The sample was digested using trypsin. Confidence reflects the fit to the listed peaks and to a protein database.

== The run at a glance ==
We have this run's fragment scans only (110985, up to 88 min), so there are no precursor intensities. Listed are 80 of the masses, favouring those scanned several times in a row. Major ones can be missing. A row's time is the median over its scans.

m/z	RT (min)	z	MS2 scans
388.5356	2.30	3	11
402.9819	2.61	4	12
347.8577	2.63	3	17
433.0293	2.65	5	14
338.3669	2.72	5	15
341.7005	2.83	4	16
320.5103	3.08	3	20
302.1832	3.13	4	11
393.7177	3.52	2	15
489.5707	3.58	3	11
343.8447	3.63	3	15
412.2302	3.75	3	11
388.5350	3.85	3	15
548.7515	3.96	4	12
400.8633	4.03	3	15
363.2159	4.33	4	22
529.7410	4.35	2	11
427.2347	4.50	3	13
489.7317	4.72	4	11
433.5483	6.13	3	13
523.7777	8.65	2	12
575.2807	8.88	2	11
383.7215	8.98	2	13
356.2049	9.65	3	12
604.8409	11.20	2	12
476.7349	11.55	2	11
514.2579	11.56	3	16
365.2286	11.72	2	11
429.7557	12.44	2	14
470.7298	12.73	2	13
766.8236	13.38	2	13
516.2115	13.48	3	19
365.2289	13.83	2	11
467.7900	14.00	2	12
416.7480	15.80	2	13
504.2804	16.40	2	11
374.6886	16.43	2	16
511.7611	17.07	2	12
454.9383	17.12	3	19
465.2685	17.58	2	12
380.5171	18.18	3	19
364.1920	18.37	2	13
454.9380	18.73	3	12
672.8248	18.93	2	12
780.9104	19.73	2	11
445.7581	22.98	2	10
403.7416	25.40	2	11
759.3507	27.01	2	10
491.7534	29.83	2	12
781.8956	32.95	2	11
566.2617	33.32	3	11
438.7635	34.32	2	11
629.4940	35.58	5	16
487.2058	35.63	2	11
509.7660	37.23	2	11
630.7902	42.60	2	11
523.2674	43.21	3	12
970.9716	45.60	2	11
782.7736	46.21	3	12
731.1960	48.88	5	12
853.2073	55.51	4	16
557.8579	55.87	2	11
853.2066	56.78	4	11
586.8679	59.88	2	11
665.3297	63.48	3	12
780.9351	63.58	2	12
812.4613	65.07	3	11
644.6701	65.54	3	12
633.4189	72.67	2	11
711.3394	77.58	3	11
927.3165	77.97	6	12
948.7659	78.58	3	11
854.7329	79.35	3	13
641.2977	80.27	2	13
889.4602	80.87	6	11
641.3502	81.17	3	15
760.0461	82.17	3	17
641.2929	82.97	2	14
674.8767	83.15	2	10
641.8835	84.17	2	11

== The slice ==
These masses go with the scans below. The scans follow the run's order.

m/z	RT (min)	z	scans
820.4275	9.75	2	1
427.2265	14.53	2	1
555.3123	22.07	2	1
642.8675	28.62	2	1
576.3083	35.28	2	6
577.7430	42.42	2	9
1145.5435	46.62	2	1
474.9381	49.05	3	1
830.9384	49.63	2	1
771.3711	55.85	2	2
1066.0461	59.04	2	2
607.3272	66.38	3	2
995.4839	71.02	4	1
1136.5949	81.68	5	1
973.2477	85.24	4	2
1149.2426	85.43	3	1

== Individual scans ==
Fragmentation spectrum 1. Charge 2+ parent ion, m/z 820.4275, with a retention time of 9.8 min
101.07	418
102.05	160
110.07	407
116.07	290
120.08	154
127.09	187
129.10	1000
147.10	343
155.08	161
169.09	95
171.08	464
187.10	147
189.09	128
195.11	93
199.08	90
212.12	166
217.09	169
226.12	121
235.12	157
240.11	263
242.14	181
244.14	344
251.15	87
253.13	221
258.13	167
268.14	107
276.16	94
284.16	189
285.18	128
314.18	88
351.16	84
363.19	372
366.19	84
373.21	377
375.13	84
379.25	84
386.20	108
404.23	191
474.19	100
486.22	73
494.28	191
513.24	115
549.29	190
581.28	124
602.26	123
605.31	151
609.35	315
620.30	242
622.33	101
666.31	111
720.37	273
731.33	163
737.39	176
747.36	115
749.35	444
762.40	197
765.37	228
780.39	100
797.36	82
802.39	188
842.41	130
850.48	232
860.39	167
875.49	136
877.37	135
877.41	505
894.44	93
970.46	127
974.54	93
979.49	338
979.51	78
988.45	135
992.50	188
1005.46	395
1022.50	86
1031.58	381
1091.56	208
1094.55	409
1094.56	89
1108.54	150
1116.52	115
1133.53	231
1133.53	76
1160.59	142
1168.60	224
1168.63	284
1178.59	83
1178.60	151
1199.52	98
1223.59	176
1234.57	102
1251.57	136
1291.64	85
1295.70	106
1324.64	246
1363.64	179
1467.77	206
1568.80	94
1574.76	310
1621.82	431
Peptide call: ATNGGAHGVINVSVSEK
Conf.: secure, 99%
Matched peaks: 276.16 -> y2; 363.19 -> y3; 549.29 -> y5; 762.40 -> y7; 875.49 -> y8; 974.54 -> y9; 1031.58 -> y10; 1168.63 -> y11; 1467.77 -> y15; 1568.80 -> y16; 666.31 -> b8; 765.37 -> b9; 992.50 -> b11; 1091.56 -> b12; 1178.59 -> b13; 747.36 -> b16++; 155.08 -> b2-H2O; 1160.59 -> b13-H2O; 581.28 -> b13-NH3++; 110.07 -> imm H

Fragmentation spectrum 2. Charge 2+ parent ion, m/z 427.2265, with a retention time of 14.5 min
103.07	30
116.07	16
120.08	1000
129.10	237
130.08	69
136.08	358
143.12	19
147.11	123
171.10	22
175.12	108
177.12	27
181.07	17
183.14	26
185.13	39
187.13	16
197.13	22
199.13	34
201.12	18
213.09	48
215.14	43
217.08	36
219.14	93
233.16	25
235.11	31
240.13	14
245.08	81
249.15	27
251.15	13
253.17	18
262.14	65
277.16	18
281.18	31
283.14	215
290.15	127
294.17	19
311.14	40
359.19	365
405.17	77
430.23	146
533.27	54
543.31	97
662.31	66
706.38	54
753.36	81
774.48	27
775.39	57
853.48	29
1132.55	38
Peptide call: FYIAPDK
Conf.: secure, 99%
Matched peaks: 147.11 -> y1; 262.14 -> y2; 359.19 -> y3; 430.23 -> y4; 543.31 -> y5; 706.38 -> y6; 311.14 -> b2; 283.14 -> a2; 213.09 -> int. PD; 277.16 -> int. YI; 120.08 -> imm F; 136.08 -> imm Y

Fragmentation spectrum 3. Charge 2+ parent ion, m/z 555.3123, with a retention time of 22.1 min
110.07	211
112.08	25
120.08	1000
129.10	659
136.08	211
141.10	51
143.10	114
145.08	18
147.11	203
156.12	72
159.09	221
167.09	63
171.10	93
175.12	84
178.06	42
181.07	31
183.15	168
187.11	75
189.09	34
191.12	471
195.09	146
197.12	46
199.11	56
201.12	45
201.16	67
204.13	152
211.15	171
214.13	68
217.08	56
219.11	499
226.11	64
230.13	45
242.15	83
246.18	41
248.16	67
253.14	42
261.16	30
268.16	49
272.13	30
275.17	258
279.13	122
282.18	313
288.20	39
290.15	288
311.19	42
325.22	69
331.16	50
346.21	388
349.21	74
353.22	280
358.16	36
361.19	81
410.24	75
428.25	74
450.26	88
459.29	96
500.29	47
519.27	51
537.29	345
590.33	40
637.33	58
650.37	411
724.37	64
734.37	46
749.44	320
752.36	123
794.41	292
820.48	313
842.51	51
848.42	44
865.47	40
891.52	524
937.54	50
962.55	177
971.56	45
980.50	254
Peptide call: FAAAVLSTTTK
Conf.: secure, 99%
Matched peaks: 147.11 -> y1; 248.16 -> y2; 349.21 -> y3; 450.26 -> y4; 537.29 -> y5; 650.37 -> y6; 749.44 -> y7; 820.48 -> y8; 891.52 -> y9; 962.55 -> y10; 219.11 -> b2; 290.15 -> b3; 361.19 -> b4; 519.27 -> y5-H2O; 191.12 -> a2; 189.09 -> int. ST; 201.12 -> int. LS; 120.08 -> imm F

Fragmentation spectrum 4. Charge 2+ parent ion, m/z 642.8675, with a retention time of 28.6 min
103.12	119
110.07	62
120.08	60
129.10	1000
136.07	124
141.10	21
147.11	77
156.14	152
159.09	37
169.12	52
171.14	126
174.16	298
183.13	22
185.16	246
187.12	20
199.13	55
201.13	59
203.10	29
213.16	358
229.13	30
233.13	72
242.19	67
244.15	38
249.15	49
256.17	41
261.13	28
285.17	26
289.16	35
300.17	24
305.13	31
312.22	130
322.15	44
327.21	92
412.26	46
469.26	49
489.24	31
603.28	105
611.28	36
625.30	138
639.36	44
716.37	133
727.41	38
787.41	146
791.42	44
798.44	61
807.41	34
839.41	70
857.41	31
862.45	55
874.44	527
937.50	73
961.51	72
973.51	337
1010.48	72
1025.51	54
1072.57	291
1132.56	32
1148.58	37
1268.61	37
Peptide call: LVVVSAINAENR
Conf.: secure, 99%
Matched peaks: 289.16 -> y2; 489.24 -> y4; 603.28 -> y5; 716.37 -> y6; 787.41 -> y7; 874.44 -> y8; 973.51 -> y9; 1072.57 -> y10; 857.41 -> y8-NH3

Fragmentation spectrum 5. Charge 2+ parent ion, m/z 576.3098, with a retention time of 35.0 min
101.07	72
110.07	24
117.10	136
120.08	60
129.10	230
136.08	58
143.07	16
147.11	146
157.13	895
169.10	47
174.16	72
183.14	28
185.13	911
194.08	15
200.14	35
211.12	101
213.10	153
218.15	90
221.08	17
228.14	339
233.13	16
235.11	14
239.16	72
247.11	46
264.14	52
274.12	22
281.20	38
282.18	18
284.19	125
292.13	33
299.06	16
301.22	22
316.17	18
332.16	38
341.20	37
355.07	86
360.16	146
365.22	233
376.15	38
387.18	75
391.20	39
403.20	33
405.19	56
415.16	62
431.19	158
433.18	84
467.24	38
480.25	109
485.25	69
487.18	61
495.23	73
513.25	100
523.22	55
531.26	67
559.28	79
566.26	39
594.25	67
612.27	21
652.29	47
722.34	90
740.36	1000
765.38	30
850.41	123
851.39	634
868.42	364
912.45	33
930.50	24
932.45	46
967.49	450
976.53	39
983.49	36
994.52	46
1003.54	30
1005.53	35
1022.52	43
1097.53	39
Peptide call: ALVQYPDFAK
Conf.: secure, 99%
Matched peaks: 218.15 -> y2; 365.22 -> y3; 480.25 -> y4; 740.36 -> y6; 868.42 -> y7; 967.49 -> y8; 284.19 -> b3; 129.10 -> y1-H2O; 200.14 -> y2-H2O; 722.34 -> y6-H2O; 850.41 -> y7-H2O; 851.39 -> y7-NH3; 157.13 -> a2; 228.14 -> int. VQ; 264.14 -> int. QY-CO; 292.13 -> int. QY; 360.16 -> int. PDF; 391.20 -> int. VQY; 431.19 -> int. PDFA; 101.07 -> imm Q; 120.08 -> imm F; 136.08 -> imm Y

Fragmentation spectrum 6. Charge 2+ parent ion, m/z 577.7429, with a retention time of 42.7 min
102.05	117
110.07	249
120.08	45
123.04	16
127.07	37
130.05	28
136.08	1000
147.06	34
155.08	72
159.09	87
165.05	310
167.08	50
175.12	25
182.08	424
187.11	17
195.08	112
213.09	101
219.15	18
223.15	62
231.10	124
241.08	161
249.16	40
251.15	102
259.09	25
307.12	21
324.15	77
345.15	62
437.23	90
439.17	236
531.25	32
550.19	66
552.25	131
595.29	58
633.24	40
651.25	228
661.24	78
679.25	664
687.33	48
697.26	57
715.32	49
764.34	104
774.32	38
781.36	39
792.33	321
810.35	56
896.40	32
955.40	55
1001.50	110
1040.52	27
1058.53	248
Peptide call: EEDWHLYY
Conf.: uncertain, 50%
Next best: EEDWHIYY - uncertain, 50%
Matched peaks, assuming the first: 182.08 -> y1; 345.15 -> y2; 595.29 -> y4; 896.40 -> y6; 259.09 -> b2; 697.26 -> b5; 810.35 -> b6; 241.08 -> b2-H2O; 679.25 -> b5-H2O; 792.33 -> b6-H2O; 955.40 -> b7-H2O; 102.05 -> a1; 231.10 -> a2; 223.15 -> int. HL-CO; 251.15 -> int. HL; 324.15 -> int. WH; 437.23 -> int. WHL; 439.17 -> int. DWH; 110.07 -> imm H; 136.08 -> imm Y; 159.09 -> imm W

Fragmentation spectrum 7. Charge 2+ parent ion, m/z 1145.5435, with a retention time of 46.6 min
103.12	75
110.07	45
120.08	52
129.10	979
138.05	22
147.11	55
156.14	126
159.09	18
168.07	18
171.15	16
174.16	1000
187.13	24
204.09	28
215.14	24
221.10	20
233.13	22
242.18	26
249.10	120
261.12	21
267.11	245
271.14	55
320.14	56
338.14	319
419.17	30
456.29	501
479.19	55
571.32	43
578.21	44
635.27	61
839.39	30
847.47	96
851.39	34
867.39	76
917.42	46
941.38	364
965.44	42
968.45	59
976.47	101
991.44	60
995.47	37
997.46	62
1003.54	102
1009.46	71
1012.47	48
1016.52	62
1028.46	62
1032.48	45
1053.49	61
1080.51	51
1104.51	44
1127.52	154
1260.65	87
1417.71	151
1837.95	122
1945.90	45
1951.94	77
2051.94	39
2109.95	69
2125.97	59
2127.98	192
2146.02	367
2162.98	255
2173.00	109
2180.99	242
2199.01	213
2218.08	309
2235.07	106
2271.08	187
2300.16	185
Peptide call: EHAPYSDDLEQGVYLDPLAR with an M+2 precursor
Conf.: uncertain, 45%
Next best: EHAPYSDDLEQ(+0.98)GVYLDPLAR with an M+1 precursor - uncertain, 40%
Matched peaks, assuming the first: 456.29 -> y4; 571.32 -> y5; 847.47 -> y7; 1003.54 -> y9; 1260.65 -> y11; 267.11 -> b2; 338.14 -> b3; 965.44 -> b17++; 249.10 -> b2-H2O; 320.14 -> b3-H2O; 110.07 -> imm H

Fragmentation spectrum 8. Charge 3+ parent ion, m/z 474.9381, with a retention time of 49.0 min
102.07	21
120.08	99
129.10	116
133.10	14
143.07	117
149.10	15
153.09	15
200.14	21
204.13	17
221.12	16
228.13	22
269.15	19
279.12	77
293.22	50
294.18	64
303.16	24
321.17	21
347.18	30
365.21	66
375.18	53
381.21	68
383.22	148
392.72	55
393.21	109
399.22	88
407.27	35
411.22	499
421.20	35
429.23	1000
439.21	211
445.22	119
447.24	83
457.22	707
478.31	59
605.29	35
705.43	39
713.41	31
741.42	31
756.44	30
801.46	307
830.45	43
Peptide call: AKFEELNLALFK
Conf.: probable, 90%
Matched peaks: 294.18 -> y2; 407.27 -> y3; 204.13 -> y3++; 478.31 -> y4; 705.43 -> y6; 200.14 -> b2; 605.29 -> b5; 129.10 -> y1-H2O; 120.08 -> imm F

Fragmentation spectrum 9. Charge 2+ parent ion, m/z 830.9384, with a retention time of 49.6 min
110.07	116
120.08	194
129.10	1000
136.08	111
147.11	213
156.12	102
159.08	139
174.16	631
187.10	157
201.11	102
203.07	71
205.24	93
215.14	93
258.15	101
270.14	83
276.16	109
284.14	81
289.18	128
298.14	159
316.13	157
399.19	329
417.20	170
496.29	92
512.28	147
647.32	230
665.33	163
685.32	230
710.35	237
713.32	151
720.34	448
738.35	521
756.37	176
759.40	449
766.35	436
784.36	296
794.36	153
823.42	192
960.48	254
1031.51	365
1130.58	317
Peptide call: DSLTIVAHTFALDEK with an M+1 precursor
Conf.: secure, 99%
Matched peaks: 147.11 -> y1; 276.16 -> y2; 823.42 -> y7; 960.48 -> y8; 1031.51 -> y9; 1130.58 -> y10; 203.07 -> b2; 417.20 -> b4; 129.10 -> y1-H2O; 258.15 -> y2-H2O; 298.14 -> b3-H2O; 399.19 -> b4-H2O; 110.07 -> imm H; 120.08 -> imm F

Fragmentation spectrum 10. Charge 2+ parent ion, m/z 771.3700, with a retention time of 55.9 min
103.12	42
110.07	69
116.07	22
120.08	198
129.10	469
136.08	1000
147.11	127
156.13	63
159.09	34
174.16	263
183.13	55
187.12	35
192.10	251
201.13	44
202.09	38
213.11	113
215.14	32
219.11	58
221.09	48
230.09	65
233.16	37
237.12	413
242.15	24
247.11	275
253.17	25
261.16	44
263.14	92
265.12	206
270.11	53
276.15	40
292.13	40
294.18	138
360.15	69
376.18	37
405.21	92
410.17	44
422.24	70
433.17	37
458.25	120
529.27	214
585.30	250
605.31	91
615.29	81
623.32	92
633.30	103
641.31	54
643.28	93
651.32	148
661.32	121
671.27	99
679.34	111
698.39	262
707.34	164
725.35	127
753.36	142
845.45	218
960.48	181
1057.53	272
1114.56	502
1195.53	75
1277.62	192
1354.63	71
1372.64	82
Peptide call: YTYGPDFLYQFK
Conf.: secure, 99%
Matched peaks: 147.11 -> y1; 294.18 -> y2; 422.24 -> y3; 585.30 -> y4; 845.45 -> y6; 960.48 -> y7; 1057.53 -> y8; 529.27 -> y8++; 1114.56 -> y9; 1277.62 -> y10; 265.12 -> b2; 129.10 -> y1-H2O; 405.21 -> y3-NH3; 247.11 -> b2-H2O; 410.17 -> b3-H2O; 237.12 -> a2; 221.09 -> int. YG; 233.16 -> int. FL-CO; 261.16 -> int. FL; 270.11 -> int. GPD; 292.13 -> int. YQ; 360.15 -> int. PDF; 433.17 -> int. YGPD; 120.08 -> imm F; 136.08 -> imm Y

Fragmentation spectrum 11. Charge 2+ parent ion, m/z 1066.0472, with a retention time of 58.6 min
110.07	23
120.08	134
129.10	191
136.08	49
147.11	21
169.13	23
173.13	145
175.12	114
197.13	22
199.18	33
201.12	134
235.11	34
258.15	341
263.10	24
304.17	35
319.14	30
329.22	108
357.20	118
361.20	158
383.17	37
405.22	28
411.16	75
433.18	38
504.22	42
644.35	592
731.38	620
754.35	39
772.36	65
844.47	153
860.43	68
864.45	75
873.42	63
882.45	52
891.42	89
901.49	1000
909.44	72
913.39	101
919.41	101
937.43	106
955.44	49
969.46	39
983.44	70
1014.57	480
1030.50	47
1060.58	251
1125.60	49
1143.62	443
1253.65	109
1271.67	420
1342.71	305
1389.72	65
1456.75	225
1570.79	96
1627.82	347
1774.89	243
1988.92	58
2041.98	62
Peptide call: SIGVFGNNAQEIGLSPSVWR
Conf.: secure, 99%
Matched peaks: 175.12 -> y1; 361.20 -> y2; 644.35 -> y5; 731.38 -> y6; 844.47 -> y7; 901.49 -> y8; 1014.57 -> y9; 1143.62 -> y10; 1271.67 -> y11; 1342.71 -> y12; 1456.75 -> y13; 1570.79 -> y14; 1627.82 -> y15; 1774.89 -> y16; 201.12 -> b2; 258.15 -> b3; 860.43 -> b9; 1125.60 -> y10-H2O; 772.36 -> b8-NH3; 173.13 -> a2; 304.17 -> int. GVF; 319.14 -> int. FGN; 433.18 -> int. FGNN; 120.08 -> imm F

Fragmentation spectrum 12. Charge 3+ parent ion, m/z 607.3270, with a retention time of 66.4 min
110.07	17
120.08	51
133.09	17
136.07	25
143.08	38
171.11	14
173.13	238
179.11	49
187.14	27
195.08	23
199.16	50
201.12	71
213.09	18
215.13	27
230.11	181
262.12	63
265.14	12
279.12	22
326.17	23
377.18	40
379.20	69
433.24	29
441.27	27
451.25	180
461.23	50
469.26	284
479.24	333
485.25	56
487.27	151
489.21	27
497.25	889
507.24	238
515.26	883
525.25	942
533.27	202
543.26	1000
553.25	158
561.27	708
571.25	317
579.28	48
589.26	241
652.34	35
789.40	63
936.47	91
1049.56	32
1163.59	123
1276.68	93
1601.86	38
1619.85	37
Peptide call: SIETIINIFHQYSVR
Conf.: probable, 90%
Matched peaks: 652.34 -> y5; 789.40 -> y6; 936.47 -> y7; 1163.59 -> y9; 1276.68 -> y10; 1619.85 -> y13; 201.12 -> b2; 173.13 -> a2; 110.07 -> imm H; 120.08 -> imm F; 136.07 -> imm Y

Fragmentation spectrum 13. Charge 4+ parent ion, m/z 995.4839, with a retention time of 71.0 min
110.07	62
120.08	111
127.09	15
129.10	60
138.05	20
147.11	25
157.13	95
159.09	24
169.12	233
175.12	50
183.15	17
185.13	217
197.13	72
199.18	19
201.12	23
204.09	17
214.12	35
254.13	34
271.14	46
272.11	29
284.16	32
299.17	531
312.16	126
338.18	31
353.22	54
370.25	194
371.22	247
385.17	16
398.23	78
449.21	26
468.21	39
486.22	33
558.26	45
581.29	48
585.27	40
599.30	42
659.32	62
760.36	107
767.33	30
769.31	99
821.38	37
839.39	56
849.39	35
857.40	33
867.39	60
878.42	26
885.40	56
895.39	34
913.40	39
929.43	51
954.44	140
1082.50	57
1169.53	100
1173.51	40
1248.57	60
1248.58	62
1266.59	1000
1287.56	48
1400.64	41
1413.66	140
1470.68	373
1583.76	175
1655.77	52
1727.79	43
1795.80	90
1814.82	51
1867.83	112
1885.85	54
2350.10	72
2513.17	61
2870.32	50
Peptide call: LANVPVDSSLLDEIYHDGDASALLGFPSQGHTTGYYR
Conf.: secure, 99%
Matched peaks: 175.12 -> y1; 338.18 -> y2; 558.26 -> y4; 659.32 -> y5; 760.36 -> y6; 449.21 -> y7++; 954.44 -> y8; 1082.50 -> y9; 1169.53 -> y10; 585.27 -> y10++; 1266.59 -> y11; 1413.66 -> y12; 1470.68 -> y13; 1583.76 -> y14; 2350.10 -> y22; 2513.17 -> y23; 2870.32 -> y26; 185.13 -> b2; 299.17 -> b3; 398.23 -> b4; 1248.57 -> y11-H2O; 370.25 -> a4; 197.13 -> int. VP; 201.12 -> int. SL; 214.12 -> int. NV; 312.16 -> int. PVD; 486.22 -> int. PVDSS; 599.30 -> int. PVDSSL; 110.07 -> imm H; 120.08 -> imm F

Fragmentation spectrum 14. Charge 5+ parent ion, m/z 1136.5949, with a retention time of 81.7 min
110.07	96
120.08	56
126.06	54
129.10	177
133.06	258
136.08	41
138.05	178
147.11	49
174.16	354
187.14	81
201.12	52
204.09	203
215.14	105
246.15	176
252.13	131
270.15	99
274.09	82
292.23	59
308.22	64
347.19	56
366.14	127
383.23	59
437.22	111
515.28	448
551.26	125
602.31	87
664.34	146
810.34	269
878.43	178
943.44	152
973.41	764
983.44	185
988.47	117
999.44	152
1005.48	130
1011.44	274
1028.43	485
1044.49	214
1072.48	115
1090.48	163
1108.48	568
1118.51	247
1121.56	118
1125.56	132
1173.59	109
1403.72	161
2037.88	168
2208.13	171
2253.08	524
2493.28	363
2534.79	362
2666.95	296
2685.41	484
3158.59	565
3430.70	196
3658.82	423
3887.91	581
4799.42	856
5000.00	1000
Peptide call: unassigned

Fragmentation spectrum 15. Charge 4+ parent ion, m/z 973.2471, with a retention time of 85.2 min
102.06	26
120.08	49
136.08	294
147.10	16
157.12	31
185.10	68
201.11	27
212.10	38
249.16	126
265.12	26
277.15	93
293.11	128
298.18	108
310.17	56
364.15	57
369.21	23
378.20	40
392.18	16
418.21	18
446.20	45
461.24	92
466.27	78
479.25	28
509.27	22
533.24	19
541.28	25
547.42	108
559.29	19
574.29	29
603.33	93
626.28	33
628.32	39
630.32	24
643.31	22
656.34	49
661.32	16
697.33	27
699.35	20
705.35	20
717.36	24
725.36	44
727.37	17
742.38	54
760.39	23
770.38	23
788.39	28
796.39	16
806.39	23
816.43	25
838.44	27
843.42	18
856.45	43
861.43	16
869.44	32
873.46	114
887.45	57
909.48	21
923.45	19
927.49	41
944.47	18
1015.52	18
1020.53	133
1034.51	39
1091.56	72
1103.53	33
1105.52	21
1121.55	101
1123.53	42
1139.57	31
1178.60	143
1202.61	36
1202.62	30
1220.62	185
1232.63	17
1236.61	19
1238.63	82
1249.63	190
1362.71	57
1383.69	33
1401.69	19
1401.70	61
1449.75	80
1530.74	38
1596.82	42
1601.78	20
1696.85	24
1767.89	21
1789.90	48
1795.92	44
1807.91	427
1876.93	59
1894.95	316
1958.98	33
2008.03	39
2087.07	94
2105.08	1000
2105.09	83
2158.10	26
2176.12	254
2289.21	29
Peptide call: LYTTPETVFSVYEALAPISPNFSIASAFGNVHGVYK
Conf.: secure, 99%
Matched peaks: 466.27 -> y4; 603.33 -> y5; 816.43 -> y7; 873.46 -> y8; 1020.53 -> y9; 1091.56 -> y10; 1178.60 -> y11; 1249.63 -> y12; 1362.71 -> y13; 1449.75 -> y14; 1596.82 -> y15; 1807.91 -> y17; 1894.95 -> y18; 2008.03 -> y19; 2105.08 -> y20; 2176.12 -> y21; 2289.21 -> y22; 277.15 -> b2; 378.20 -> b3; 479.25 -> b4; 705.35 -> b6; 806.39 -> b7; 1139.57 -> b10; 1238.63 -> b11; 1401.69 -> b12; 1530.74 -> b13; 1601.78 -> b14; 1789.90 -> y17-H2O; 1876.93 -> y18-H2O; 2087.07 -> y20-H2O; 2158.10 -> y21-H2O; 461.24 -> b4-H2O; 788.39 -> b7-H2O; 887.45 -> b8-H2O; 1034.51 -> b9-H2O; 1121.55 -> b10-H2O; 1220.62 -> b11-H2O; 1383.69 -> b12-H2O; 1696.85 -> b15-H2O; 1767.89 -> b16-H2O; 249.16 -> a2; 265.12 -> int. YT; 293.11 -> int. YE; 298.18 -> int. PIS; 364.15 -> int. YEA; 369.21 -> int. APIS; 392.18 -> int. VYE; 418.21 -> int. FGNV; 446.20 -> int. SPNF; 509.27 -> int. PISPN; 559.29 -> int. PNFSI; 574.29 -> int. PETVF; 630.32 -> int. PNFSIA; 656.34 -> int. PISPNF; 661.32 -> int. PETVFS; 102.06 -> imm E; 120.08 -> imm F; 136.08 -> imm Y

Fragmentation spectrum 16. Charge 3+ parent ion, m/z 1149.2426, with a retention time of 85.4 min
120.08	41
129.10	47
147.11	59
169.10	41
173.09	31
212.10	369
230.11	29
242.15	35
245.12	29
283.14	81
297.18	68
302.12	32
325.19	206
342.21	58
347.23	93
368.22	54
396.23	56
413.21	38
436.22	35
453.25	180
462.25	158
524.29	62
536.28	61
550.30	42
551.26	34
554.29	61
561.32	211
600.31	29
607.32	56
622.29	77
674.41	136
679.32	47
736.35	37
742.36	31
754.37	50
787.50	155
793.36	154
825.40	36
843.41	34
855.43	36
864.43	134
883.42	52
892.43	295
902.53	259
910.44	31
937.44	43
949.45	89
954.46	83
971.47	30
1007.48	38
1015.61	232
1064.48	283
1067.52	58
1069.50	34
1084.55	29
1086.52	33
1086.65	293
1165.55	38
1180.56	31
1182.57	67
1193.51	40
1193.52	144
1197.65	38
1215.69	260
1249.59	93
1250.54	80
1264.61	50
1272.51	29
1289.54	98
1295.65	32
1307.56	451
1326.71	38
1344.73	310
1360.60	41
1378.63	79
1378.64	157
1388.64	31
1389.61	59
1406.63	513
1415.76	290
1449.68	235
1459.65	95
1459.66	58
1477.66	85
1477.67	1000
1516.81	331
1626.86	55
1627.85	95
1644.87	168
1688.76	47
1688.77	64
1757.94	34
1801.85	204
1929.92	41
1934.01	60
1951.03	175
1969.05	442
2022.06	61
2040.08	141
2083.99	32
Peptide call: RYGSSAGNVGDEGGVAPNIQTAEEALDLIVDSIK
Conf.: secure, 99%
Matched peaks: 147.11 -> y1; 347.23 -> y3; 462.25 -> y4; 561.32 -> y5; 674.41 -> y6; 787.50 -> y7; 902.53 -> y8; 1015.61 -> y9; 1086.65 -> y10; 1215.69 -> y11; 1344.73 -> y12; 1415.76 -> y13; 1516.81 -> y14; 1644.87 -> y15; 1757.94 -> y16; 1969.05 -> y18; 2040.08 -> y19; 551.26 -> b5; 622.29 -> b6; 679.32 -> b7; 793.36 -> b8; 892.43 -> b9; 949.45 -> b10; 1064.48 -> b11; 1193.52 -> b12; 1250.54 -> b13; 1307.56 -> b14; 1406.63 -> b15; 1477.67 -> b16; 1688.76 -> b18; 1801.85 -> b19; 1929.92 -> b20; 1326.71 -> y12-H2O; 1626.86 -> y15-H2O; 1627.85 -> y15-NH3; 1951.03 -> y18-H2O; 2022.06 -> y19-H2O; 1289.54 -> b14-H2O; 1388.64 -> b15-H2O; 1389.61 -> b15-NH3; 1459.66 -> b16-H2O; 1007.48 -> b21-NH3++; 2083.99 -> b22-H2O; 864.43 -> a9; 1378.64 -> a15; 1449.68 -> a16; 169.10 -> int. AP; 173.09 -> int. TA; 212.10 -> int. PN; 230.11 -> int. QT; 325.19 -> int. PNI; 396.23 -> int. APNI; 453.25 -> int. PNIQ; 554.29 -> int. PNIQT

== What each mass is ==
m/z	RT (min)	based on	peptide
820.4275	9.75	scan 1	ATNGGAHGVINVSVSEK
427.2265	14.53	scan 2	FYIAPDK
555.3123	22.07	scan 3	FAAAVLSTTTK
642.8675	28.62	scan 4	LVVVSAINAENR
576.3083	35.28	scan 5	ALVQYPDFAK
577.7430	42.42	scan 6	EEDWHLYY (I or L uncertain)
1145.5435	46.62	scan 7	EHAPYSDDLEQGVYLDPLAR with an M+2 precursor (only a guess)
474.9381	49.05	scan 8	AKFEELNLALFK
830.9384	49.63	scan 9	DSLTIVAHTFALDEK with an M+1 precursor
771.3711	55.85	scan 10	YTYGPDFLYQFK
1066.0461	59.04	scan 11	SIGVFGNNAQEIGLSPSVWR
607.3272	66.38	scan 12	SIETIINIFHQYSVR
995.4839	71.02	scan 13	LANVPVDSSLLDEIYHDGDASALLGFPSQGHTTGYYR
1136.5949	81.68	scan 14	no label
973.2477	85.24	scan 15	LYTTPETVFSVYEALAPISPNFSIASAFGNVHGVYK
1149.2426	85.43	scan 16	RYGSSAGNVGDEGGVAPNIQTAEEALDLIVDSIK